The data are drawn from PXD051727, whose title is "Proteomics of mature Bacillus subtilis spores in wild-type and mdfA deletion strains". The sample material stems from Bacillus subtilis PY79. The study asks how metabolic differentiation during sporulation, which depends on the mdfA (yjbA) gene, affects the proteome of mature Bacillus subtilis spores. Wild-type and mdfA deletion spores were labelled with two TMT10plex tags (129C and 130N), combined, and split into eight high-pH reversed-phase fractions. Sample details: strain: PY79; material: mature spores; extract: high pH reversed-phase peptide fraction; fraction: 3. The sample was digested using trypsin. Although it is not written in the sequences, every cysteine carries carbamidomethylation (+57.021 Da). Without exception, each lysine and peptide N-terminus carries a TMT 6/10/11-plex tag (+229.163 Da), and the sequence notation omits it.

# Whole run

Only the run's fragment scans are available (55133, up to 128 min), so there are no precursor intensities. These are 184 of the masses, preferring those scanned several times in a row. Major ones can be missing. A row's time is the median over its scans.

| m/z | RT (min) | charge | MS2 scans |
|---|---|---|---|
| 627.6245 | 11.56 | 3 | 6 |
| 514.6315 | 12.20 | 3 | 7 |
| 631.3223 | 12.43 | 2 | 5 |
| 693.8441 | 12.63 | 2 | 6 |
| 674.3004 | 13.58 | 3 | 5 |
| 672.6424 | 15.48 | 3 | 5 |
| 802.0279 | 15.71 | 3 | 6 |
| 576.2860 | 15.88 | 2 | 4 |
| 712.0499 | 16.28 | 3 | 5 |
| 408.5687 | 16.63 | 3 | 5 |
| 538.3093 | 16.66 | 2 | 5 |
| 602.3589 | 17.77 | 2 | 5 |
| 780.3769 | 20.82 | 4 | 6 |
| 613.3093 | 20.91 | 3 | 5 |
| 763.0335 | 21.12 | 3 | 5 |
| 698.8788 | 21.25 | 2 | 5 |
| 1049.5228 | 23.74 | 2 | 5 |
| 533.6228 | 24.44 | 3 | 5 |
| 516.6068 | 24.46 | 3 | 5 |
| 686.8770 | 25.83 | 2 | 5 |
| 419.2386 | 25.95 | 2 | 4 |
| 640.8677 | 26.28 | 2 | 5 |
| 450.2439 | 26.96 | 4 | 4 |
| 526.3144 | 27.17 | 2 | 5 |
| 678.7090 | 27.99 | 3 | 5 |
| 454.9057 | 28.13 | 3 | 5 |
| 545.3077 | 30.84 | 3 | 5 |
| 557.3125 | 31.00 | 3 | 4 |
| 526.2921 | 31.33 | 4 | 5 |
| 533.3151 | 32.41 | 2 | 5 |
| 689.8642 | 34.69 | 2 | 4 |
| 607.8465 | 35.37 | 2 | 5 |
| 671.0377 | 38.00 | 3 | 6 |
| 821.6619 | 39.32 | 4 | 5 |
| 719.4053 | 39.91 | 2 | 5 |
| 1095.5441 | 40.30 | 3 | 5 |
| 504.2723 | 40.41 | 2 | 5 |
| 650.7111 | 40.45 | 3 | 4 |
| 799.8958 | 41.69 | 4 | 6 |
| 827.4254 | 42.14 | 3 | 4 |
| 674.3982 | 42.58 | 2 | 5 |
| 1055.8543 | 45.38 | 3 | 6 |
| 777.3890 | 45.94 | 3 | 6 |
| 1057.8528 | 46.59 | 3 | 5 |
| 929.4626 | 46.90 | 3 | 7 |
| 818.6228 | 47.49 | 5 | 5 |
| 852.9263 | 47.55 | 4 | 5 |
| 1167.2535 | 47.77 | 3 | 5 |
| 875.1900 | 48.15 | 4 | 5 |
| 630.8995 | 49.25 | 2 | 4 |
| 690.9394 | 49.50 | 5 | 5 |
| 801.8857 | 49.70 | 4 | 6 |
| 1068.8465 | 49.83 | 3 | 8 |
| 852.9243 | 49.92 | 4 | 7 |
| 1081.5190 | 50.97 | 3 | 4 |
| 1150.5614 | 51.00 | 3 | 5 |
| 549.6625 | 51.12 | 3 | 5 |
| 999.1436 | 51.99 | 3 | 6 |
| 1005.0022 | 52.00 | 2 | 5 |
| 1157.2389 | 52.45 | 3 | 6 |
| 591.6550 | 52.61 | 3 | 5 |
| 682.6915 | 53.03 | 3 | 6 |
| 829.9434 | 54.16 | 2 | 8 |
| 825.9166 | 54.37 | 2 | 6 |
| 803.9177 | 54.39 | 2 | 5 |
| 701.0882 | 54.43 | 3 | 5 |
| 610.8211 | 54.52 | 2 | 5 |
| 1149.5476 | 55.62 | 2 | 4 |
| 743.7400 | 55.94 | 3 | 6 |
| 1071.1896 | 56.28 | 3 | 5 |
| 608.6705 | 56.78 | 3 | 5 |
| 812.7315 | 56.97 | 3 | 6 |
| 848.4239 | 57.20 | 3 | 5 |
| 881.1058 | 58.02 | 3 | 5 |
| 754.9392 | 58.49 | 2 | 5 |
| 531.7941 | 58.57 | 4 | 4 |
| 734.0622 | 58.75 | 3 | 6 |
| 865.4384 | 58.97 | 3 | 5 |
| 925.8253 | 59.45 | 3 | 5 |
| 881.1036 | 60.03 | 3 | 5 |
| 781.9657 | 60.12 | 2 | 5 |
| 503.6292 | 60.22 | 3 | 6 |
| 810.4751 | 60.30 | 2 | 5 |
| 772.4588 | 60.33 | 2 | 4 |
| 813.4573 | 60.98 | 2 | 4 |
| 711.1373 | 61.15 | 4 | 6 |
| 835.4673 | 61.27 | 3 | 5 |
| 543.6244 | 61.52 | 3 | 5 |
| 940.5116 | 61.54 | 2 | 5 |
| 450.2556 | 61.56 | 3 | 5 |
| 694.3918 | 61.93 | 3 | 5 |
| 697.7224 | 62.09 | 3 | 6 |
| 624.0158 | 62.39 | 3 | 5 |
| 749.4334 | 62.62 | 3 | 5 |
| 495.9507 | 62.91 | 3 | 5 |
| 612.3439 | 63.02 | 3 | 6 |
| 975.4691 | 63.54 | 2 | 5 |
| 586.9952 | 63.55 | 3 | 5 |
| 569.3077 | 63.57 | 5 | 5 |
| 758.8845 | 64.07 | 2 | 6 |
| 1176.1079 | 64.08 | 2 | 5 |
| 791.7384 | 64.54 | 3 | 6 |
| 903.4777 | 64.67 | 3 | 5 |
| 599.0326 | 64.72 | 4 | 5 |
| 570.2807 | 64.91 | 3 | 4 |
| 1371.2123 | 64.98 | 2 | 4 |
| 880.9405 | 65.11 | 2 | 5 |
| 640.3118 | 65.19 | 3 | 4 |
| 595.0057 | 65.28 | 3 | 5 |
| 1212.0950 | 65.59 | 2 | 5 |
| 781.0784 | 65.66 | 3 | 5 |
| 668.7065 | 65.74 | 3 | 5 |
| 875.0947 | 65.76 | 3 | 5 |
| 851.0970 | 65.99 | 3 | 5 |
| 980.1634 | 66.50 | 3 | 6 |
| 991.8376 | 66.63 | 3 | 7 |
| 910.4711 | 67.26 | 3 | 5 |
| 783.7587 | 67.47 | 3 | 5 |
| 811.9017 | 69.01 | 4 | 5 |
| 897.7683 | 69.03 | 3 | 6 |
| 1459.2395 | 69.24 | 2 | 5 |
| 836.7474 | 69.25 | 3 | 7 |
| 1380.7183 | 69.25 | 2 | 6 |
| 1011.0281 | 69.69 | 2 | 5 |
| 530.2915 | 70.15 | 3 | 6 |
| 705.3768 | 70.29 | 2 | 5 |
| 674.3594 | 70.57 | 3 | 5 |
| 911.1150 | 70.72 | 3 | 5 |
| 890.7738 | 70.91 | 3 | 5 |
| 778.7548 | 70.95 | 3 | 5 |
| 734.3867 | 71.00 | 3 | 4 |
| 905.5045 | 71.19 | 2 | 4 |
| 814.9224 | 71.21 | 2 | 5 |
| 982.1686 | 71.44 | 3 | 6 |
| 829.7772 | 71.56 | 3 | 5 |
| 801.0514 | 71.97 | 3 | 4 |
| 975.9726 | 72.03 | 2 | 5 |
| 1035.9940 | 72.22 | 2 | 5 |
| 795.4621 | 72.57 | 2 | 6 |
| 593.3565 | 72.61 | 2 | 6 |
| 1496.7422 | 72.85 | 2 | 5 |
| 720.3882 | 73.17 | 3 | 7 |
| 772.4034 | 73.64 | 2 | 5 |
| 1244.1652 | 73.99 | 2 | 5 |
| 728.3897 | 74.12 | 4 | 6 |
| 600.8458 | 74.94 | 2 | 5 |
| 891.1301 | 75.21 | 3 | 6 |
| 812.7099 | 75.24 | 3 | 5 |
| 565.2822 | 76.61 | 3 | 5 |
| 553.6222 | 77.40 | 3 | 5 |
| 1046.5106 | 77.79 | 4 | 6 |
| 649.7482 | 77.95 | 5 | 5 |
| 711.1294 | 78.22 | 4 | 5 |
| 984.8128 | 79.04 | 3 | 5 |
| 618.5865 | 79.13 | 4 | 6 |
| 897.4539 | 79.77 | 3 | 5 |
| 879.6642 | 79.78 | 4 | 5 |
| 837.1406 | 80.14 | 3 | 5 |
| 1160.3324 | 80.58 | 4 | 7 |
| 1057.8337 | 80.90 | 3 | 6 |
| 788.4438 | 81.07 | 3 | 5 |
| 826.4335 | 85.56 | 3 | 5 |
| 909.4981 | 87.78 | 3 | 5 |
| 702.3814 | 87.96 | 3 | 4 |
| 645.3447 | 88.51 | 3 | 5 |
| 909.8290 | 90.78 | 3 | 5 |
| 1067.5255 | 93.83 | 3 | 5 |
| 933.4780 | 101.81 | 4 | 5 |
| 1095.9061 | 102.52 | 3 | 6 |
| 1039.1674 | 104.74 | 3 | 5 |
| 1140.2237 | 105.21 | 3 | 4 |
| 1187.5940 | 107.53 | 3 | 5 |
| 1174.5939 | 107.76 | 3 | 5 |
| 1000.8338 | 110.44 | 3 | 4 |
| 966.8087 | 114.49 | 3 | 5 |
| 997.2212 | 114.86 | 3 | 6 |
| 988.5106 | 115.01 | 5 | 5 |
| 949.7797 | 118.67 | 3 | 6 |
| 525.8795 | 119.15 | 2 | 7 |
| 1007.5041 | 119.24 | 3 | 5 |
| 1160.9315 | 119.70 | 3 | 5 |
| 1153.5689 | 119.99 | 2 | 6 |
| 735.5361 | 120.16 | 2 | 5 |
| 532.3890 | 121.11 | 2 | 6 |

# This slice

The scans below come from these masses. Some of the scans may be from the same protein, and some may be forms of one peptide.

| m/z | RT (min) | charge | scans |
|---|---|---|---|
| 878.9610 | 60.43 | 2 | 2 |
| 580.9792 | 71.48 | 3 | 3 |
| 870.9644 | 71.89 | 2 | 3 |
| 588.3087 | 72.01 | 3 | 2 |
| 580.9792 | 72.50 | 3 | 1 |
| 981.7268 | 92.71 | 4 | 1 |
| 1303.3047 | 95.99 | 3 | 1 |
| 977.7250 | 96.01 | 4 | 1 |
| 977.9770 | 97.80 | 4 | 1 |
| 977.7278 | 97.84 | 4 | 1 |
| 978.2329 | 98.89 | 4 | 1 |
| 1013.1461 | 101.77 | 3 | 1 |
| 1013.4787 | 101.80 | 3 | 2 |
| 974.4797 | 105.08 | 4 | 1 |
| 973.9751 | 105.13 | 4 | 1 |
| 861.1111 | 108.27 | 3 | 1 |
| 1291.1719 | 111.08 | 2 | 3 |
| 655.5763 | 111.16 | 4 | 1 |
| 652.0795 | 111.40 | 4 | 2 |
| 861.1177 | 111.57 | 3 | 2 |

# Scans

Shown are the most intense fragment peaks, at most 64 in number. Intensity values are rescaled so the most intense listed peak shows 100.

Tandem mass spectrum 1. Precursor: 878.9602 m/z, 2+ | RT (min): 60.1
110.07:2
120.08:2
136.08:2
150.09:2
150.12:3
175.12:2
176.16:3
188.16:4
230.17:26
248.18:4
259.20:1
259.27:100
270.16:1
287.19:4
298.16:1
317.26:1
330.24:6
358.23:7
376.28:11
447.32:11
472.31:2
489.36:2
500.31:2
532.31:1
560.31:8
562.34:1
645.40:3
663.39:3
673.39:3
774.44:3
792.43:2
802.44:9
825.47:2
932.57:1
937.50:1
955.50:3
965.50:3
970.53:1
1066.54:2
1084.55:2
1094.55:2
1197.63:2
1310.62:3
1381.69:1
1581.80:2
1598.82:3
Explained peaks: 376.28 y1 +K; 447.32 y2 +A; 562.34 y3 +D; 663.39 y4 +T; 792.43 y5 +E; 955.50 y6 +Y; 1084.55 y7 +E; 1197.63 y8 +L; 287.19 b1 +G; 358.23 b2 +A; 560.31 b3 +W[+15.9949]; 673.39 b4 +L; 802.44 b5 +E; 965.50 b6 +Y; 1094.55 b7 +E; 1310.62 b9 +TD; 1066.54 y7-H2O; 1381.69 y9-H2O; 259.20 a1; 330.24 a2; 532.31 a3; 645.40 a4; 774.44 a5; 937.50 a6; 136.08 immonium Y; 230.17 cleaved tag
Shortlist:
- GAW[+15.9949]LEYETDAK (90%)

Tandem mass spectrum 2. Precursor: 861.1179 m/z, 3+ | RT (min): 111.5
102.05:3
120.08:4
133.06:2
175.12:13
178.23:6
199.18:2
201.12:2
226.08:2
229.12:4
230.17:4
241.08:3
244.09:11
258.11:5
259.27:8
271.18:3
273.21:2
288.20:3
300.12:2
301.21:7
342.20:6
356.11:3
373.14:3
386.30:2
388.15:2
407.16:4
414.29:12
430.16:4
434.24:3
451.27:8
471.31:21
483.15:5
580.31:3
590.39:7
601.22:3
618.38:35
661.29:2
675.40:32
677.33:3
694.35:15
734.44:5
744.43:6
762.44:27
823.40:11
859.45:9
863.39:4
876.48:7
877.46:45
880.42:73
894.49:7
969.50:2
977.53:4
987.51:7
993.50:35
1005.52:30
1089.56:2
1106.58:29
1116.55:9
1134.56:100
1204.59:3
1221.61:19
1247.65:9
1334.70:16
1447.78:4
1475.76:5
Explained peaks: 175.12 y1 +R; 288.20 y2 +L; 451.27 y3 +Y; 580.31 y4 +E; 694.35 y5 +N; 823.40 y6 +E; 880.42 y7 +G; 993.50 y8 +I; 1106.58 y9 +L; 1221.61 y10 +D; 1334.70 y11 +L; 1447.78 y12 +I; 301.21 b1 +A; 414.29 b2 +L; 471.31 b3 +G; 618.38 b4 +F; 675.40 b5 +G; 762.44 b6 +S; 877.46 b7 +D; 1005.52 b8 +Q; 1134.56 b9 +E; 1247.65 b10 +I; 1475.76 b12 +LD; 271.18 y2-NH3; 434.24 y3-NH3; 677.33 y5-NH3; 863.39 y7-NH3; 1089.56 y9-NH3; 1204.59 y10-NH3; 744.43 b6-H2O; 859.45 b7-H2O; 987.51 b8-H2O; 1116.55 b9-H2O; 273.21 a1; 386.30 a2; 590.39 a4; 734.44 a6; 977.53 a8; 201.12 internal LD-CO; 229.12 internal LD; 244.09 internal DQ; 258.11 internal QE; 342.20 internal ILD; 373.14 internal DQE; 388.15 internal GSDQ; 407.16 internal NEY; 430.16 internal GENE; 102.05 immonium E; 120.08 immonium F; 230.17 cleaved tag
Shortlist:
- ALGFGSDQEILDLIGENEYLR (99%)

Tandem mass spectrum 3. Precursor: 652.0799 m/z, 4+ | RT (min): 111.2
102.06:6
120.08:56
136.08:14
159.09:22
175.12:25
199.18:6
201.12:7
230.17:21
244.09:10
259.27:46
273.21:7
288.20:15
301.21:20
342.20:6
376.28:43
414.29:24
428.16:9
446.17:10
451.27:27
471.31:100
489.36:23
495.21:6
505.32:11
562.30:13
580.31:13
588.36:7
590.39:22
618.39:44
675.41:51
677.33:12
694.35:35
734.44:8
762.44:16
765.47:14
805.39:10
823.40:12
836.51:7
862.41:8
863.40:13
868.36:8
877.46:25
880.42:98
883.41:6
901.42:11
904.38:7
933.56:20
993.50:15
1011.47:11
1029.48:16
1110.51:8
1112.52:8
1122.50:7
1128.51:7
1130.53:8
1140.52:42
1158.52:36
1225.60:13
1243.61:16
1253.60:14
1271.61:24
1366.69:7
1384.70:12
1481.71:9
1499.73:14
Against scan 2, this peptide measures about 23.96 Da heavier. Shared peaks include scan 2's y1, y2, y3, y4, y5, y6, y7 and y8. Shifted by that mass: that scan's b9 to 1158.52, b10 to 1271.61, b12 to 1499.73.
Explained peaks: 175.12 y1 +R; 288.20 y2 +L; 451.27 y3 +Y; 580.31 y4 +E; 694.35 y5 +N; 823.40 y6 +E; 880.42 y7 +G; 993.50 y8 +I; 301.21 b1 +A; 414.29 b2 +L; 471.31 b3 +G; 618.39 b4 +F; 675.41 b5 +G; 762.44 b6 +S; 877.46 b7 +D; 1158.52 b9 +QE[+23.9581]; 1271.61 b10 +I; 1384.70 b11 +L; 1499.73 b12 +D; 562.30 y4-H2O; 677.33 y5-NH3; 805.39 y6-H2O; 862.41 y7-H2O; 863.40 y7-NH3; 1140.52 b9-H2O; 1253.60 b10-H2O; 1366.69 b11-H2O; 1481.71 b12-H2O; 273.21 a1; 590.39 a4; 734.44 a6; 1130.53 a9; 1243.61 a10; 244.09 internal DQ; 342.20 internal ILD; 495.21 internal E[+23.9581]ILD; 102.06 immonium E; 120.08 immonium F; 136.08 immonium Y; 230.17 cleaved tag
Shortlist:
- ALGFGSDQEILDLIGENEYLR with an aluminium ion in place of three protons (+23.958 Da); the site is not settled (90%)

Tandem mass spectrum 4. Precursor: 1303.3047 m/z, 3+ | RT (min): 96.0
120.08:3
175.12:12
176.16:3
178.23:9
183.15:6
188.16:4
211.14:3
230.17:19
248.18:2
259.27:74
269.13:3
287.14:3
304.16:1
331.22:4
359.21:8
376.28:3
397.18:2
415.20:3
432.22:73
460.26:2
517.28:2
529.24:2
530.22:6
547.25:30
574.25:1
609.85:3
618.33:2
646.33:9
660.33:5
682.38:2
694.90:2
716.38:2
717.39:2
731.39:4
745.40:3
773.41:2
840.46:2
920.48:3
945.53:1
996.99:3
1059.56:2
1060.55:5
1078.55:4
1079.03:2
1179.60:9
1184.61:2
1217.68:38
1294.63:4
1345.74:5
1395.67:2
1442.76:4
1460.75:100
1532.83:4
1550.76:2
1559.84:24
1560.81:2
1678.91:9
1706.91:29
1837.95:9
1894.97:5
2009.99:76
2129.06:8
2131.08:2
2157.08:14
Explained peaks: 175.12 y1 +R; 304.16 y2 +E; 432.22 y4 +GA; 359.21 b1 +E; 460.26 b2 +T; 517.28 b3 +G; 646.33 b4 +E; 745.40 b5 +V; 1217.68 b7 +KD; 1345.74 b8 +Q; 1559.84 b10 +DV; 1706.91 b11 +F; 1837.95 b12 +M; 1894.97 b13 +G; 2009.99 b14 +D; 2157.08 b15 +F; 1079.03 b15++; 287.14 y2-NH3; 415.20 y4-NH3; 529.24 y5-NH3; 1059.56 y10-H2O; 1060.55 y10-NH3; 1442.76 b9-H2O; 996.99 b14-NH3++; 331.22 a1; 618.33 a4; 1678.91 a11; 2129.06 a15; 183.15 internal PI-CO; 211.14 internal PI; 574.25 internal PIM[+15.9949]TD; 716.38 internal KDQD; 120.08 immonium F; 230.17 cleaved tag
Shortlist:
- ETGEVKDQDVFMGDFPIM[+15.9949]TDTGTFIINGAER (99%)

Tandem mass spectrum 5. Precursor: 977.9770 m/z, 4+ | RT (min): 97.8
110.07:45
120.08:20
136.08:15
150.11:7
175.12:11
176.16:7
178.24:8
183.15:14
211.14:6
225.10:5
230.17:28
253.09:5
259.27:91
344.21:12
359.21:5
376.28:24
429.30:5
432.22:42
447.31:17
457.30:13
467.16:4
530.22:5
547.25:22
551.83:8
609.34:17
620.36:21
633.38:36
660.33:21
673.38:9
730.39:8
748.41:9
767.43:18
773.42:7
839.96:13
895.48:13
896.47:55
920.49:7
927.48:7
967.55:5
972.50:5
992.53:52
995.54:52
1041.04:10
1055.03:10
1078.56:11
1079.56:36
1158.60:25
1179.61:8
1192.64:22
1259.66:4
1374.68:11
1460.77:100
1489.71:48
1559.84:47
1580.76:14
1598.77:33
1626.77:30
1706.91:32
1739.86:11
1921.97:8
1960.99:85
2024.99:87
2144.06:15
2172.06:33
Relative to scan 4, the neutral mass is about 0.99 Da heavier. Shared peaks include that scan's b1, b10, b11, y1 and y4.
Explained peaks: 175.12 y1 +R; 432.22 y4 +GAE; 547.25 y5 +N[+0.9840]; 660.33 y6 +I; 773.42 y7 +I; 920.49 y8 +F; 1078.56 y10 +GT; 1179.61 y11 +T; 359.21 b1 +E; 551.83 b6++; 609.34 b7++ +D; 673.38 b8++ +Q; 1460.77 b9 +D; 1559.84 b10 +V; 1706.91 b11 +F; 927.48 b12++ +M[+15.9949]; 530.22 y5-NH3; 467.16 internal FM[+15.9949]GD; 120.08 immonium F; 230.17 cleaved tag
Shortlist:
- ETGEVKDQDVFM[+15.9949]GDFPIMTDTGTFIIN[+0.9840]GAER (80%)
- ETGEVKDQDVFMGDFPIM[+15.9949]TDTGTFIIN[+0.9840]GAER (20%)

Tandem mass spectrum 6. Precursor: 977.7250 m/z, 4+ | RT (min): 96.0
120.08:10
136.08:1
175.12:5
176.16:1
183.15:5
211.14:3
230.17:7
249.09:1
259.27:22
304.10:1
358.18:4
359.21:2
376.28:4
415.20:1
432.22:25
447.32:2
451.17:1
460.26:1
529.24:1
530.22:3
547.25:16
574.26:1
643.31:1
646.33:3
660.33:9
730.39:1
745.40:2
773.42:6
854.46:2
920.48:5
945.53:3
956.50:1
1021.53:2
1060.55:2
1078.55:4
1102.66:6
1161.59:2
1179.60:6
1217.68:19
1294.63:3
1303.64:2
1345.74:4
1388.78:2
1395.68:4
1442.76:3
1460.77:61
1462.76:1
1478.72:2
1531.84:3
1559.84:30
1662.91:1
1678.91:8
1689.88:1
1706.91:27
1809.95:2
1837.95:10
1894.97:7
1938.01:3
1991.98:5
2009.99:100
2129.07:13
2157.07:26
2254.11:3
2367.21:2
The same neutral mass as scan 4, in a different charge state and at about the same time. Recurring here: that scan's b10, b11, b12, b13, b14, b15, y1 and y4.
Explained peaks: 175.12 y1 +R; 432.22 y4 +GAE; 359.21 b1 +E; 460.26 b2 +T; 646.33 b4 +GE; 745.40 b5 +V; 1102.66 b6 +K; 1217.68 b7 +D; 1345.74 b8 +Q; 1460.77 b9 +D; 1559.84 b10 +V; 1706.91 b11 +F; 1837.95 b12 +M; 1894.97 b13 +G; 2009.99 b14 +D; 2157.07 b15 +F; 2254.11 b16 +P; 2367.21 b17 +I; 415.20 y4-NH3; 529.24 y5-NH3; 1060.55 y10-NH3; 1161.59 y11-NH3; 1442.76 b9-H2O; 1689.88 b11-NH3; 1991.98 b14-H2O; 1531.84 a10; 1678.91 a11; 1809.95 a12; 2129.07 a15; 183.15 internal PI-CO; 211.14 internal PI; 249.09 internal M[+15.9949]T; 304.10 internal MGD; 358.18 internal PIM[+15.9949]; 451.17 internal FMGD; 574.26 internal PIM[+15.9949]TD; 120.08 immonium F; 230.17 cleaved tag
Shortlist:
- ETGEVKDQDVFMGDFPIM[+15.9949]TDTGTFIINGAER (90%)

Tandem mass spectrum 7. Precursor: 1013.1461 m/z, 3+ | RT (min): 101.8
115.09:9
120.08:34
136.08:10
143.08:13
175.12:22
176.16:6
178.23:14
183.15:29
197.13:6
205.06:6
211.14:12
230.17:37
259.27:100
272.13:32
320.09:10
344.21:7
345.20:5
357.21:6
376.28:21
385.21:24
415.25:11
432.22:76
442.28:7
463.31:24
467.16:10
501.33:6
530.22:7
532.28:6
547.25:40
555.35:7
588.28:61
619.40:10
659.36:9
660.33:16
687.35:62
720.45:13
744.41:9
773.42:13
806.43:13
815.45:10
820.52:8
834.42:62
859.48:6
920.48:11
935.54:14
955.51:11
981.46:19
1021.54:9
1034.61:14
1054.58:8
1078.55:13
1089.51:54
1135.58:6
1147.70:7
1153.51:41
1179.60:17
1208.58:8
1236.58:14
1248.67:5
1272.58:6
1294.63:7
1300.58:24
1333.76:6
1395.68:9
Explained peaks: 175.12 y1 +R; 432.22 y4 +GAE; 547.25 y5 +N[+0.9840]; 660.33 y6 +I; 773.42 y7 +I; 920.48 y8 +F; 1021.54 y9 +T; 1078.55 y10 +G; 1179.60 y11 +T; 1294.63 y12 +D; 1395.68 y13 +T; 345.20 b1 +D; 588.28 b3 +QD; 687.35 b4 +V; 834.42 b5 +F; 981.46 b6 +M[+15.9949]; 1153.51 b8 +GD; 1300.58 b9 +F; 530.22 y5-NH3; 1089.51 b8-CH4SO; 1236.58 b9-CH4SO; 659.36 a4; 806.43 a5; 1272.58 a9; 183.15 internal PI-CO; 205.06 internal M[+15.9949]G; 211.14 internal PI; 320.09 internal M[+15.9949]GD; 467.16 internal FM[+15.9949]GD; 120.08 immonium F; 230.17 cleaved tag
Shortlist:
- DQDVFM[+15.9949]GDFPIMTDTGTFIIN[+0.9840]GAER isolated at M+1 (90%)

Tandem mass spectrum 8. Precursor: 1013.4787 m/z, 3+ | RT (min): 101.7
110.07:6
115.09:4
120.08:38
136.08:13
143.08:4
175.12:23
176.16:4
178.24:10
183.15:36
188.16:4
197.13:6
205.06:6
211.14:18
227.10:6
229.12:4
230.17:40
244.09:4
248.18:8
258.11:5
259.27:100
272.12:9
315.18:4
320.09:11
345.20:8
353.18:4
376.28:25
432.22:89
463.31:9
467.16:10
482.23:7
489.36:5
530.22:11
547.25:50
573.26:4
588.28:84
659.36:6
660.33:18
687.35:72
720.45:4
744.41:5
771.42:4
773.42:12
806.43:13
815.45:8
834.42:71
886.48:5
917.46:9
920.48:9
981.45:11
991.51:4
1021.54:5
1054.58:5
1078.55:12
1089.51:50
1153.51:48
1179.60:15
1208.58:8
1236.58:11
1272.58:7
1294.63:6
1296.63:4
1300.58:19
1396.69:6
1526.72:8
Explained peaks: 175.12 y1 +R; 432.22 y4 +GAE; 547.25 y5 +N[+0.9840]; 660.33 y6 +I; 773.42 y7 +I; 920.48 y8 +F; 1021.54 y9 +T; 1078.55 y10 +G; 1179.60 y11 +T; 1294.63 y12 +D; 1526.72 y14 +MT; 345.20 b1 +D; 588.28 b3 +QD; 687.35 b4 +V; 834.42 b5 +F; 1153.51 b8 +M[+15.9949]GD; 1300.58 b9 +F; 530.22 y5-NH3; 917.46 b6-CH4SO; 1089.51 b8-CH4SO; 1236.58 b9-CH4SO; 659.36 a4; 806.43 a5; 1272.58 a9; 183.15 internal PI-CO; 205.06 internal M[+15.9949]G; 211.14 internal PI; 229.12 internal IN[+0.9840]; 244.09 internal QD; 258.11 internal GAE; 320.09 internal M[+15.9949]GD; 467.16 internal FM[+15.9949]GD; 120.08 immonium F; 230.17 cleaved tag
Shortlist:
- DQDVFM[+15.9949]GDFPIMTDTGTFIIN[+0.9840]GAER isolated at M+2 (90%)

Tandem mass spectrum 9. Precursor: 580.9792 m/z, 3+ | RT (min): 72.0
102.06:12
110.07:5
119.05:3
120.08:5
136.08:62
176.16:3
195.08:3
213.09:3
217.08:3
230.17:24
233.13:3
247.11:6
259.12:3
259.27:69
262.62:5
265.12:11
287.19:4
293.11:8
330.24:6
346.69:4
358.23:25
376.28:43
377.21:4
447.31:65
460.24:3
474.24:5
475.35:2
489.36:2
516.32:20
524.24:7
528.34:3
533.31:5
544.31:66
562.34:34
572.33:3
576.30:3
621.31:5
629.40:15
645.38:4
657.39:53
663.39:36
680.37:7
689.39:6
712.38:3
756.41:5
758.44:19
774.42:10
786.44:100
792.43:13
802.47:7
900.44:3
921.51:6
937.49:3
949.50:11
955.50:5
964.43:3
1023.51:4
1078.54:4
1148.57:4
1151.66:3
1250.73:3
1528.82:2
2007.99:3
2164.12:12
Relative to scan 1, the neutral mass is about 15.99 Da lighter. The peaks in common include scan 1's b1, b2, y1, y2, y3, y4, y5 and y6. Shifted by that mass: that scan's b3 to 544.31, b4 to 657.39, b5 to 786.44, b6 to 949.50, b7 to 1078.54.
Explained peaks: 376.28 y1 +K; 447.31 y2 +A; 562.34 y3 +D; 663.39 y4 +T; 792.43 y5 +E; 955.50 y6 +Y; 287.19 b1 +G; 358.23 b2 +A; 544.31 b3 +W; 657.39 b4 +L; 786.44 b5 +E; 949.50 b6 +Y; 1078.54 b7 +E; 645.38 y4-H2O; 774.42 y5-H2O; 937.49 y6-H2O; 330.24 a2; 516.32 a3; 629.40 a4; 758.44 a5; 921.51 a6; 217.08 internal TD; 265.12 internal EY-CO; 293.11 internal EY; 102.06 immonium E; 136.08 immonium Y; 230.17 cleaved tag
Shortlist:
- GAWLEYETDAK (99%)

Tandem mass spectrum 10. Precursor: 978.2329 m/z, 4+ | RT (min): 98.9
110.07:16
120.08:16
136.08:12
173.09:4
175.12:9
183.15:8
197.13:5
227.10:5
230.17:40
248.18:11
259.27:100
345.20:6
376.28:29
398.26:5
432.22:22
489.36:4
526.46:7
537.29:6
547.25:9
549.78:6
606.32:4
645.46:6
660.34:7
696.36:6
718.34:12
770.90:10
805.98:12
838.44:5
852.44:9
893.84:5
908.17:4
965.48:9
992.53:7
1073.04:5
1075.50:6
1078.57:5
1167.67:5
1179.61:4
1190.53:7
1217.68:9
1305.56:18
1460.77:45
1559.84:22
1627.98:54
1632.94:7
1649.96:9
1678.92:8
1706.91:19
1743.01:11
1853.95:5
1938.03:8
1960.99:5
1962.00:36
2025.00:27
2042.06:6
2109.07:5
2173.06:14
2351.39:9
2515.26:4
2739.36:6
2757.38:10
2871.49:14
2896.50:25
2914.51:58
Explained peaks: 175.12 y1 +R; 432.22 y4 +GAE; 547.25 y5 +N[+0.9840]; 660.34 y6 +I; 1078.57 y10; 1179.61 y11 +T; 1217.68 b7; 1460.77 b9 +QD; 1559.84 b10 +V; 1706.91 b11 +F; 1853.95 b12 +M[+15.9949]; 2173.06 b15 +GDF; 1962.00 b14-CH4SO; 2109.07 b15-CH4SO; 1678.92 a11; 120.08 immonium F; 230.17 cleaved tag
Shortlist:
- ETGEVKDQDVFM[+15.9949]GDFPIMTDTGTFIIN[+0.9840]GAER isolated at M+1 (85%)

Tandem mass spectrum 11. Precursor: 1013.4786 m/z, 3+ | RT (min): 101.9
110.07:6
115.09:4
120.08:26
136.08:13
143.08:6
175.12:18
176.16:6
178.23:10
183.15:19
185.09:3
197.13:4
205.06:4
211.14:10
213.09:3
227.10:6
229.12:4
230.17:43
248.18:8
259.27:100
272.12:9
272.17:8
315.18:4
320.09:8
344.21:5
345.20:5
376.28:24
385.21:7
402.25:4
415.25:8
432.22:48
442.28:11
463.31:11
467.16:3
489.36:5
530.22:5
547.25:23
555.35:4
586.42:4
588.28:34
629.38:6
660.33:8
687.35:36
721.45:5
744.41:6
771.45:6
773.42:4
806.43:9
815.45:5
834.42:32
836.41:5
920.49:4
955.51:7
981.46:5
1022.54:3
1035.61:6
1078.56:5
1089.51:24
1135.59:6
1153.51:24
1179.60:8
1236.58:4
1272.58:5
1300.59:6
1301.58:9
Explained peaks: 175.12 y1 +R; 432.22 y4 +GAE; 547.25 y5 +N[+0.9840]; 660.33 y6 +I; 773.42 y7 +I; 920.49 y8 +F; 1078.56 y10 +GT; 1179.60 y11 +T; 345.20 b1 +D; 588.28 b3 +QD; 687.35 b4 +V; 834.42 b5 +F; 981.46 b6 +M[+15.9949]; 1153.51 b8 +GD; 1300.59 b9 +F; 530.22 y5-NH3; 1089.51 b8-CH4SO; 1236.58 b9-CH4SO; 806.43 a5; 1272.58 a9; 320.09 internal M[+15.9949]GD; 467.16 internal FM[+15.9949]GD; 120.08 immonium F; 230.17 cleaved tag; 1301.58 b9 isotope
Shortlist:
- DQDVFM[+15.9949]GDFPIMTDTGTFIIN[+0.9840]GAER isolated at M+2 (85%)

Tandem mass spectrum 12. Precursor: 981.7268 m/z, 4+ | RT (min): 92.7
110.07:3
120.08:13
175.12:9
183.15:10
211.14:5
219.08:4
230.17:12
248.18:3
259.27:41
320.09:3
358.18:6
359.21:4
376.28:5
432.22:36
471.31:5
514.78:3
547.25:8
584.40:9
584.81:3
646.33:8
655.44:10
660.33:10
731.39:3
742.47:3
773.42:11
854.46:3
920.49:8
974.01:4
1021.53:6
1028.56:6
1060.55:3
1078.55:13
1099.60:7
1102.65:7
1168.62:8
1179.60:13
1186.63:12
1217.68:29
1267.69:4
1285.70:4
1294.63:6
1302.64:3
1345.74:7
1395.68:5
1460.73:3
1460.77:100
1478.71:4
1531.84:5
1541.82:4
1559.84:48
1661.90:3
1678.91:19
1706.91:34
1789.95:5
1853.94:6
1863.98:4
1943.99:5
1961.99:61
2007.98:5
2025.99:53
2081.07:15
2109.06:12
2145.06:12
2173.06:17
Relative to scan 4, this peptide measures about 15.99 Da heavier. Shared peaks include that scan's b1, b4, b7, b8, b10, b11, y1 and y4. Shifted by that mass: scan 4's b12 to 1853.94, b14 to 2025.99, b15 to 2173.06.
Explained peaks: 175.12 y1 +R; 432.22 y4 +GAE; 359.21 b1 +E; 646.33 b4 +TGE; 1102.65 b6 +VK; 1217.68 b7 +D; 1345.74 b8 +Q; 1460.77 b9 +D; 1559.84 b10 +V; 1706.91 b11 +F; 1853.94 b12 +M[+15.9949]; 2025.99 b14 +GD; 2173.06 b15 +F; 1060.55 y10-NH3; 1541.82 b10-H2O; 1789.95 b12-CH4SO; 1961.99 b14-CH4SO; 2007.98 b14-H2O; 2109.06 b15-CH4SO; 1531.84 a10; 1678.91 a11; 2145.06 a15; 183.15 internal PI-CO; 211.14 internal PI; 320.09 internal M[+15.9949]GD; 358.18 internal PIM[+15.9949]; 120.08 immonium F; 230.17 cleaved tag
Shortlist:
- ETGEVKDQDVFM[+15.9949]GDFPIM[+15.9949]TDTGTFIINGAER (90%)

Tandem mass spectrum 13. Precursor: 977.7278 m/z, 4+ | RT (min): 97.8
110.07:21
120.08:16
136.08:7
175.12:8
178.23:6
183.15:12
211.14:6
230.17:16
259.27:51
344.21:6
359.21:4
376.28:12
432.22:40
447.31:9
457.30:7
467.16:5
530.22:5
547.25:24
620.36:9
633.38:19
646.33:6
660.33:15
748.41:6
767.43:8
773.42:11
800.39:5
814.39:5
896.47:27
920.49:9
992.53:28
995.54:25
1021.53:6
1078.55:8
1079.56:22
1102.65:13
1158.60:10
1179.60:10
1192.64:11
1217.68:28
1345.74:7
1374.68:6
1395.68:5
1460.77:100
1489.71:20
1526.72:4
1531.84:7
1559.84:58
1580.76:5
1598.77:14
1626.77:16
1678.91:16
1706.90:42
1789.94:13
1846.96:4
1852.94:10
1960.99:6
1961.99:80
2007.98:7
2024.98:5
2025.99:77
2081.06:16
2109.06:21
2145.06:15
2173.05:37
The same neutral mass as scan 4, in a different charge state, but 2 min later. A modification may sit on another residue here, which would move the fragments between the two sites. Shared peaks include scan 4's b1, b4, b7, b8, b10, b11, y1 and y4.
Explained peaks: 175.12 y1 +R; 432.22 y4 +GAE; 359.21 b1 +E; 646.33 b4 +TGE; 1102.65 b6 +VK; 1217.68 b7 +D; 1345.74 b8 +Q; 1460.77 b9 +D; 1559.84 b10 +V; 1706.90 b11 +F; 2025.99 b14 +M[+15.9949]GD; 2173.05 b15 +F; 1789.94 b12-CH4SO; 1846.96 b13-CH4SO; 1961.99 b14-CH4SO; 2007.98 b14-H2O; 2109.06 b15-CH4SO; 1531.84 a10; 1678.91 a11; 2145.06 a15; 467.16 internal FM[+15.9949]GD; 120.08 immonium F; 230.17 cleaved tag
Shortlist:
- ETGEVKDQDVFM[+15.9949]GDFPIMTDTGTFIINGAER (80%)
- ETGEVKDQDVFMGDFPIM[+15.9949]TDTGTFIINGAER (10%)

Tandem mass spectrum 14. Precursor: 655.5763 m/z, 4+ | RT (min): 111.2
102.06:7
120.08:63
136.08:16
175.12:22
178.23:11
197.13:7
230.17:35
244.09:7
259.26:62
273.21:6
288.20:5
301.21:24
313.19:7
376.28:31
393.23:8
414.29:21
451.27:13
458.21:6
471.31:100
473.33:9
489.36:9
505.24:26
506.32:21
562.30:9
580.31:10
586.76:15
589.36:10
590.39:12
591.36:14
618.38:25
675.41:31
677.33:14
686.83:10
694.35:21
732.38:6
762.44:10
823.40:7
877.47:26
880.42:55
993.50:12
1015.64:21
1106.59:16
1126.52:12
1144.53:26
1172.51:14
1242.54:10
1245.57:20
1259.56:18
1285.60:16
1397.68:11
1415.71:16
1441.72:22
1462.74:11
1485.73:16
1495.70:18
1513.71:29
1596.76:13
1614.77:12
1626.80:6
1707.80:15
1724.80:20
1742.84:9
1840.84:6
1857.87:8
Relative to scan 2, this peptide measures about 37.94 Da heavier. The peaks in common include that scan's y2, y3, y4, y5, y6, y7, y8 and y9. Moved by the same mass: scan 2's b12 to 1513.71, y10 to 1259.56, y12 to 1485.73.
Explained peaks: 175.12 y1 +R; 288.20 y2 +L; 451.27 y3 +Y; 580.31 y4 +E; 694.35 y5 +N; 823.40 y6 +E; 880.42 y7 +G; 993.50 y8 +I; 1106.59 y9 +L; 1259.56 y10 +D[+37.9469]; 686.83 y11++ +L; 1485.73 y12 +I; 1614.77 y13 +E; 1742.84 y14 +Q; 1857.87 y15 +D; 301.21 b1 +A; 414.29 b2 +L; 471.31 b3 +G; 618.38 b4 +F; 675.41 b5 +G; 762.44 b6 +S; 877.47 b7 +D; 1513.71 b12; 1626.80 b13 +L; 562.30 y4-H2O; 677.33 y5-NH3; 1242.54 y10-NH3; 1596.76 y13-H2O; 1840.84 y15-NH3; 1495.70 b12-H2O; 273.21 a1; 590.39 a4; 244.09 internal DQ; 102.06 immonium E; 120.08 immonium F; 136.08 immonium Y; 230.17 cleaved tag
Shortlist:
- ALGFGSDQEILDLIGENEYLR plus a calcium ion in place of two protons (+37.947 Da), site not determined (90%)

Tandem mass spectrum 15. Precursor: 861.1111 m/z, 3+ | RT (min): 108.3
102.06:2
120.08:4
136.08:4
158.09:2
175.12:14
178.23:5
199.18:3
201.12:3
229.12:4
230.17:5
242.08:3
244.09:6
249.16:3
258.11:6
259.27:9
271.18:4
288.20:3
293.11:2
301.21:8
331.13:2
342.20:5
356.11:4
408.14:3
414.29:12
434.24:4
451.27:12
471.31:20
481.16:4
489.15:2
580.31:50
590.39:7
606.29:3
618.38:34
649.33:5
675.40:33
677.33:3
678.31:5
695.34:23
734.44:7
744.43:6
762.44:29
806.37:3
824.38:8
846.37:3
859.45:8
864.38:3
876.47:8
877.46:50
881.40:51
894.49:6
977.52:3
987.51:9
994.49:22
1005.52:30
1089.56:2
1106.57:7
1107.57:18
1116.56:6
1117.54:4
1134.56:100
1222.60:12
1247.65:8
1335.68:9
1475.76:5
The same precursor as scan 2, but 3 min earlier. The peaks in common include scan 2's b8, b9, b10, b12, y1, y2, y3 and y4.
Explained peaks: 175.12 y1 +R; 288.20 y2 +L; 451.27 y3 +Y; 580.31 y4 +E; 301.21 b1 +A; 414.29 b2 +L; 471.31 b3 +G; 618.38 b4 +F; 675.40 b5 +G; 762.44 b6 +S; 877.46 b7 +D; 1005.52 b8 +Q; 1134.56 b9 +E; 1247.65 b10 +I; 1475.76 b12 +LD; 158.09 y1-NH3; 271.18 y2-NH3; 434.24 y3-NH3; 677.33 y5-NH3; 806.37 y6-NH3; 1089.56 y9-NH3; 744.43 b6-H2O; 859.45 b7-H2O; 987.51 b8-H2O; 1116.56 b9-H2O; 1117.54 b9-NH3; 590.39 a4; 734.44 a6; 977.52 a8; 1106.57 a9; 201.12 internal LD-CO; 229.12 internal LD; 244.09 internal DQ; 258.11 internal QE; 293.11 internal EY; 331.13 internal SDQ; 342.20 internal ILD; 102.06 immonium E; 120.08 immonium F; 136.08 immonium Y; 230.17 cleaved tag
Shortlist:
- ALGFGSDQEILDLIGENEYLR (90%)

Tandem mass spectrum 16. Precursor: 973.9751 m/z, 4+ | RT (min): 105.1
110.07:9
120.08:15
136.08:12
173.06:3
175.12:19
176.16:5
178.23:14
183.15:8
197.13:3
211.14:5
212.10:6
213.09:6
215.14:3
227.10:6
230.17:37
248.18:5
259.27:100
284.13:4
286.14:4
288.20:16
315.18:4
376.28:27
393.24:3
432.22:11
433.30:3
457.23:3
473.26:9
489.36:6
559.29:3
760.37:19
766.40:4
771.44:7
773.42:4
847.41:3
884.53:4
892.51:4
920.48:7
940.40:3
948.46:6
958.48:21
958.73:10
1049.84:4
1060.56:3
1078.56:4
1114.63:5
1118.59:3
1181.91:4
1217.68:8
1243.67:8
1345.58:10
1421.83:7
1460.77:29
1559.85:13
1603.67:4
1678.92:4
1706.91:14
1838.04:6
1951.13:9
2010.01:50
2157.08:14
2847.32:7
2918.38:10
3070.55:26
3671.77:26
Compared with scan 6, the neutral mass is about 15.00 Da lighter. Recurring here: that scan's b7, b9, b10, b11, b14, b15, y1 and y4.
Explained peaks: 175.12 y1 +R; 432.22 y4 +GAE; 773.42 y7 +IIN[+0.9840]; 920.48 y8 +F; 1078.56 y10 +GT; 1217.68 b7; 1460.77 b9 +QD; 1559.85 b10 +V; 1706.91 b11 +F; 2010.01 b14 +MGD; 2157.08 b15 +F; 1060.56 y10-H2O; 1678.92 a11; 286.14 internal GEV; 120.08 immonium F; 230.17 cleaved tag
Shortlist:
- ETGEVKDQDVFMGDFPIMTDTGTFIIN[+0.9840]GAER (85%)

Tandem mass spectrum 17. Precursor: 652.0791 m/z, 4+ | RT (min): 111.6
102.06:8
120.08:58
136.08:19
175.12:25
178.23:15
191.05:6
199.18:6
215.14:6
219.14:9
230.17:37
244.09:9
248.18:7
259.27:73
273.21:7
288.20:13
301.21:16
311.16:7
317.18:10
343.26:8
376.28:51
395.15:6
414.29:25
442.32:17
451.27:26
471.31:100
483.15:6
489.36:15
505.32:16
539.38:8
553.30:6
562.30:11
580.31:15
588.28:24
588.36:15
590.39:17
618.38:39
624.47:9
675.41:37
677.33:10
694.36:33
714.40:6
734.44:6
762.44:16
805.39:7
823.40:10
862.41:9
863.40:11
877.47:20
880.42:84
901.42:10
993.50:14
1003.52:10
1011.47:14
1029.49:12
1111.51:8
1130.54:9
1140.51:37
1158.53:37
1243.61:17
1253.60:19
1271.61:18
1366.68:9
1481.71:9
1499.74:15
Same precursor as scan 3 and at about the same time. Shared peaks include scan 3's y1, y2, y3, y4, y5, y6, y7 and y8.
Explained peaks: 175.12 y1 +R; 288.20 y2 +L; 451.27 y3 +Y; 580.31 y4 +E; 694.36 y5 +N; 823.40 y6 +E; 880.42 y7 +G; 993.50 y8 +I; 301.21 b1 +A; 414.29 b2 +L; 471.31 b3 +G; 618.38 b4 +F; 675.41 b5 +G; 762.44 b6 +S; 877.47 b7 +D; 1158.53 b9 +QE[+23.9581]; 1271.61 b10 +I; 562.30 y4-H2O; 677.33 y5-NH3; 805.39 y6-H2O; 862.41 y7-H2O; 863.40 y7-NH3; 1140.51 b9-H2O; 1253.60 b10-H2O; 1366.68 b11-H2O; 1481.71 b12-H2O; 273.21 a1; 590.39 a4; 734.44 a6; 1130.54 a9; 1243.61 a10; 244.09 internal DQ; 102.06 immonium E; 120.08 immonium F; 136.08 immonium Y; 230.17 cleaved tag
Shortlist:
- ALGFGSDQEILDLIGENEYLR with an aluminium ion in place of three protons (+23.958 Da) (unlocalised) (90%)

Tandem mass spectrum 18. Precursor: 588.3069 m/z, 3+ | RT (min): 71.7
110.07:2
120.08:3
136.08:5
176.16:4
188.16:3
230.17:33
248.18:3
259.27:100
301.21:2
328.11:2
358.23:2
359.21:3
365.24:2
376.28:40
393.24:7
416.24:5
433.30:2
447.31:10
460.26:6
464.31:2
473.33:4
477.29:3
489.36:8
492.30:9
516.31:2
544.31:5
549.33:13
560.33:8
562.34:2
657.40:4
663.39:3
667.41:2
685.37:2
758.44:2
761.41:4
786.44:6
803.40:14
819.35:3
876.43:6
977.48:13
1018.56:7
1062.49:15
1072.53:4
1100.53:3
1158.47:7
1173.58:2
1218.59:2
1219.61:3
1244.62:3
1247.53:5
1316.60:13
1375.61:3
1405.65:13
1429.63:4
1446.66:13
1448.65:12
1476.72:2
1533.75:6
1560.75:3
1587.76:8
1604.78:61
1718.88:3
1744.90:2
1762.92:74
Relative to scan 9, the neutral mass is about 21.98 Da heavier. Shared peaks include that scan's b2, b3, b4, b5, y1, y2, y3 and y4. Moved by the same mass: scan 9's b7 to 1100.53, y6 to 977.48.
Explained peaks: 376.28 y1 +K; 447.31 y2 +A; 562.34 y3 +D; 663.39 y4 +T; 977.48 y6 +YE[+21.9819]; 1219.61 y8 +LE; 1476.72 y10 +AW; 358.23 b2 +GA; 544.31 b3 +W; 657.40 b4 +L; 786.44 b5 +E; 1100.53 b7 +YE[+21.9819]; 1316.60 b9 +TD; 758.44 a5; 1072.53 a7; 1762.92 precursor; 136.08 immonium Y; 230.17 cleaved tag
Shortlist:
- GAWLEYETDAK plus a sodium ion in place of a proton (+21.982 Da), site not determined (90%)

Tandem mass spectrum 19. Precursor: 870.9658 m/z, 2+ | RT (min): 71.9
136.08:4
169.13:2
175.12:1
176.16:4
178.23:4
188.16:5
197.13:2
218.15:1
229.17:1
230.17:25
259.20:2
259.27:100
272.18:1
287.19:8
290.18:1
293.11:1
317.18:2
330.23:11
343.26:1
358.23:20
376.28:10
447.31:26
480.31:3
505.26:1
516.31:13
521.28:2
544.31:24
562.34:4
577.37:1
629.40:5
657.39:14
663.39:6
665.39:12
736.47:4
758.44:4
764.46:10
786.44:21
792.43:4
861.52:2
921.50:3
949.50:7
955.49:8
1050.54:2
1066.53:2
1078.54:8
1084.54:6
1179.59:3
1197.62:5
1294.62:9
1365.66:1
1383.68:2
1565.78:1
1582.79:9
The same neutral mass as scan 9, at another charge and at about the same time. Recurring here: scan 9's b6, b7, y1, y2, y3, y4, y5 and y6.
Explained peaks: 376.28 y1 +K; 447.31 y2 +A; 562.34 y3 +D; 663.39 y4 +T; 792.43 y5 +E; 955.49 y6 +Y; 1084.54 y7 +E; 1197.62 y8 +L; 287.19 b1 +G; 358.23 b2 +A; 544.31 b3 +W; 657.39 b4 +L; 786.44 b5 +E; 949.50 b6 +Y; 1078.54 b7 +E; 1179.59 b8 +T; 1294.62 b9 +D; 1365.66 b10 +A; 1066.53 y7-H2O; 259.20 a1; 330.23 a2; 516.31 a3; 629.40 a4; 758.44 a5; 921.50 a6; 1050.54 a7; 293.11 internal EY; 136.08 immonium Y; 230.17 cleaved tag
Shortlist:
- GAWLEYETDAK (99%)

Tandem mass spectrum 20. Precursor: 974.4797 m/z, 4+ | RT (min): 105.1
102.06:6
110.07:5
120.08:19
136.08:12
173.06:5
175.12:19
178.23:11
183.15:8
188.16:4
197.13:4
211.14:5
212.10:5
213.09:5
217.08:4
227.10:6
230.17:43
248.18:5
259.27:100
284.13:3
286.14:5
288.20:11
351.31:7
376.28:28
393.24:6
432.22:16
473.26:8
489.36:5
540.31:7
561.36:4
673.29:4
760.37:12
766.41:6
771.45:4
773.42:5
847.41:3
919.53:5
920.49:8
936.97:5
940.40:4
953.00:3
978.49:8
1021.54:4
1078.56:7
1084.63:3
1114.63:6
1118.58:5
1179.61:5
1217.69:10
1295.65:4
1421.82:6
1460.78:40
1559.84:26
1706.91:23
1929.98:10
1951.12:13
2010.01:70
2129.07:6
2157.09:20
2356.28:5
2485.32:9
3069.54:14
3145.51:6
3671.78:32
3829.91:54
Explained peaks: 175.12 y1 +R; 432.22 y4 +GAE; 773.42 y7 +IIN[+0.9840]; 920.49 y8 +F; 1021.54 y9 +T; 1078.56 y10 +G; 1179.61 y11 +T; 1217.69 b7; 1460.78 b9 +QD; 1559.84 b10 +V; 1706.91 b11 +F; 2010.01 b14 +MGD; 2157.09 b15 +F; 2129.07 a15; 286.14 internal GEV; 102.06 immonium E; 120.08 immonium F; 230.17 cleaved tag
Shortlist:
- ETGEVKDQDVFMGDFPIMTDTGTFIIN[+0.9840]GAER isolated at M+2 (90%)

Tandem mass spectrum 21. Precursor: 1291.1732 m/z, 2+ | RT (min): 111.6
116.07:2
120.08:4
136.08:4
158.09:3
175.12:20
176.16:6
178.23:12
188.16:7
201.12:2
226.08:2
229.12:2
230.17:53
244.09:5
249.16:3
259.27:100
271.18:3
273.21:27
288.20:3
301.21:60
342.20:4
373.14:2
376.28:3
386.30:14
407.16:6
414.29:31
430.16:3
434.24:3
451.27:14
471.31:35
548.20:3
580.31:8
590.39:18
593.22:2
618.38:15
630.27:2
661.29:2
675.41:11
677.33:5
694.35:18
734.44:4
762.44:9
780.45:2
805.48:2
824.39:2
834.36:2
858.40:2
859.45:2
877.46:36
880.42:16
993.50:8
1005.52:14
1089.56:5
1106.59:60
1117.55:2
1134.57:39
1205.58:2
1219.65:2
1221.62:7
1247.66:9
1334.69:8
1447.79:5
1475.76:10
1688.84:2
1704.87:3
Same neutral mass as scan 2, in a different charge state and at about the same time. Recurring here: scan 2's y4, y5, y7, y8, y9, y10, y11 and y12.
Explained peaks: 175.12 y1 +R; 288.20 y2 +L; 451.27 y3 +Y; 580.31 y4 +E; 694.35 y5 +N; 880.42 y7 +GE; 993.50 y8 +I; 1106.59 y9 +L; 1221.62 y10 +D; 1334.69 y11 +L; 1447.79 y12 +I; 1704.87 y14 +QE; 301.21 b1 +A; 414.29 b2 +L; 471.31 b3 +G; 618.38 b4 +F; 675.41 b5 +G; 762.44 b6 +S; 877.46 b7 +D; 1005.52 b8 +Q; 1134.57 b9 +E; 1247.66 b10 +I; 1475.76 b12 +LD; 158.09 y1-NH3; 271.18 y2-NH3; 434.24 y3-NH3; 677.33 y5-NH3; 1089.56 y9-NH3; 859.45 b7-H2O; 273.21 a1; 386.30 a2; 590.39 a4; 734.44 a6; 1219.65 a10; 201.12 internal LD-CO; 229.12 internal LD; 244.09 internal DQ; 342.20 internal ILD; 373.14 internal DQE; 407.16 internal NEY; 430.16 internal GENE; 120.08 immonium F; 136.08 immonium Y; 230.17 cleaved tag
Shortlist:
- ALGFGSDQEILDLIGENEYLR (99%)

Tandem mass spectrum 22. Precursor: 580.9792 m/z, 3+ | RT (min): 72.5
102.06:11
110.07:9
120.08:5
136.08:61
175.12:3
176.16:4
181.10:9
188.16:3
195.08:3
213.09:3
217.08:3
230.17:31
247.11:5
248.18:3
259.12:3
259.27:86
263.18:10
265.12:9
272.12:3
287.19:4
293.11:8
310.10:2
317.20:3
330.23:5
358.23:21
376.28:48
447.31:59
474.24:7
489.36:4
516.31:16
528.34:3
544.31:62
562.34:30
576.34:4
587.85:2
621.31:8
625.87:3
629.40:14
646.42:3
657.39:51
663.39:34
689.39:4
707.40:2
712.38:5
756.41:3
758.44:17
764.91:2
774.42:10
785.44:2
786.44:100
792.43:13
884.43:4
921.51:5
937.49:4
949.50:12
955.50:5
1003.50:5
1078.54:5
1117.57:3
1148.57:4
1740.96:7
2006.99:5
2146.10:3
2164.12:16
Same precursor as scan 9. Shared peaks include that scan's b6, b7, y1, y2, y3, y4, y5 and y6.
Explained peaks: 376.28 y1 +K; 447.31 y2 +A; 562.34 y3 +D; 663.39 y4 +T; 792.43 y5 +E; 955.50 y6 +Y; 287.19 b1 +G; 358.23 b2 +A; 544.31 b3 +W; 657.39 b4 +L; 786.44 b5 +E; 949.50 b6 +Y; 1078.54 b7 +E; 774.42 y5-H2O; 937.49 y6-H2O; 330.23 a2; 516.31 a3; 629.40 a4; 758.44 a5; 921.51 a6; 217.08 internal TD; 265.12 internal EY-CO; 293.11 internal EY; 102.06 immonium E; 136.08 immonium Y; 230.17 cleaved tag
Shortlist:
- GAWLEYETDAK (99%)

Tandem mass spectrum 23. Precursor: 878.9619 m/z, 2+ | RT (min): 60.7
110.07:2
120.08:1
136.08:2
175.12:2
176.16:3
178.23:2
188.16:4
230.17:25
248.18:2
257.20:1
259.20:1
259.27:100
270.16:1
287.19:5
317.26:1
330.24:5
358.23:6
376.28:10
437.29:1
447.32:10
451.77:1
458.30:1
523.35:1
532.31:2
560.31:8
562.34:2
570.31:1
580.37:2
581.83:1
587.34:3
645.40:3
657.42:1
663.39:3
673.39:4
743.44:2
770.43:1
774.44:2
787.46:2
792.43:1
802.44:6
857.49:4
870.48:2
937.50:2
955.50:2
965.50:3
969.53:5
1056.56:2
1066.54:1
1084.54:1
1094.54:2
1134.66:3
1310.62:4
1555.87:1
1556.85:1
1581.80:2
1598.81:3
The same precursor as scan 1. Recurring here: scan 1's b9, y1, y2, y3, y4, y5, y6 and y7.
Explained peaks: 376.28 y1 +K; 447.32 y2 +A; 562.34 y3 +D; 663.39 y4 +T; 792.43 y5 +E; 955.50 y6 +Y; 1084.54 y7 +E; 287.19 b1 +G; 358.23 b2 +A; 560.31 b3 +W[+15.9949]; 673.39 b4 +L; 802.44 b5 +E; 965.50 b6 +Y; 1094.54 b7 +E; 1310.62 b9 +TD; 1066.54 y7-H2O; 259.20 a1; 330.24 a2; 532.31 a3; 645.40 a4; 774.44 a5; 937.50 a6; 136.08 immonium Y; 230.17 cleaved tag
Shortlist:
- GAW[+15.9949]LEYETDAK (90%)

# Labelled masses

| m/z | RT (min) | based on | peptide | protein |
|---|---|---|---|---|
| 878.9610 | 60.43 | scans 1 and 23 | GAW[+15.9949]LEYETDAK | rpoB |
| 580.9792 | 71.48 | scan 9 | GAWLEYETDAK | rpoB |
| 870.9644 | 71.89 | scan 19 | GAWLEYETDAK | rpoB |
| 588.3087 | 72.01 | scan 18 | GAWLEYETDAK, carrying a sodium ion in place of a proton (+21.982 Da) at an undetermined site | rpoB |
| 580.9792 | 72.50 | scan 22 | GAWLEYETDAK | rpoB |
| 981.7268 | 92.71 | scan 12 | ETGEVKDQDVFM[+15.9949]GDFPIM[+15.9949]TDTGTFIINGAER | rpoB |
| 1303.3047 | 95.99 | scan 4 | ETGEVKDQDVFMGDFPIM[+15.9949]TDTGTFIINGAER | rpoB |
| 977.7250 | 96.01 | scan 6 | ETGEVKDQDVFMGDFPIM[+15.9949]TDTGTFIINGAER | rpoB |
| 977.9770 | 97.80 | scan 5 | ETGEVKDQDVFM[+15.9949]GDFPIMTDTGTFIIN[+0.9840]GAER (site uncertain) | rpoB |
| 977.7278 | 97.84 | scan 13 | ETGEVKDQDVFM[+15.9949]GDFPIMTDTGTFIINGAER (site uncertain) | rpoB |
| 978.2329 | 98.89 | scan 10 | ETGEVKDQDVFM[+15.9949]GDFPIMTDTGTFIIN[+0.9840]GAER isolated at M+1 | rpoB |
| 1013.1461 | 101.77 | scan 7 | DQDVFM[+15.9949]GDFPIMTDTGTFIIN[+0.9840]GAER isolated at M+1 | rpoB |
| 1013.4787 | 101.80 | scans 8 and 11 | DQDVFM[+15.9949]GDFPIMTDTGTFIIN[+0.9840]GAER isolated at M+2 | rpoB |
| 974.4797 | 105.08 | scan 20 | ETGEVKDQDVFMGDFPIMTDTGTFIIN[+0.9840]GAER isolated at M+2 | rpoB |
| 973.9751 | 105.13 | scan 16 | ETGEVKDQDVFMGDFPIMTDTGTFIIN[+0.9840]GAER | rpoB |
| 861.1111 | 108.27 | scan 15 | ALGFGSDQEILDLIGENEYLR | rpoB |
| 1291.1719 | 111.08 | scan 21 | ALGFGSDQEILDLIGENEYLR | rpoB |
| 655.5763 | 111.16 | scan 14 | ALGFGSDQEILDLIGENEYLR with a calcium ion in place of two protons (+37.947 Da); the site is not settled | rpoB |
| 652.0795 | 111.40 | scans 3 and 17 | ALGFGSDQEILDLIGENEYLR, carrying an aluminium ion in place of three protons (+23.958 Da) at an undetermined site | rpoB |
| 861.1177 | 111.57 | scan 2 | ALGFGSDQEILDLIGENEYLR | rpoB |

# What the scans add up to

- Scans 1, 2, 3, 4, 5, 6, 7, 8, 9, 10, 11, 12, 13, 14, 15, 16, 17, 18, 19, 20, 21, 22 and 23: 4 peptides of DNA-directed RNA polymerase subunit beta (rpoB, P37870). These scans cover residues 102-132, 167-177 and 198-218 of its 1193 residues.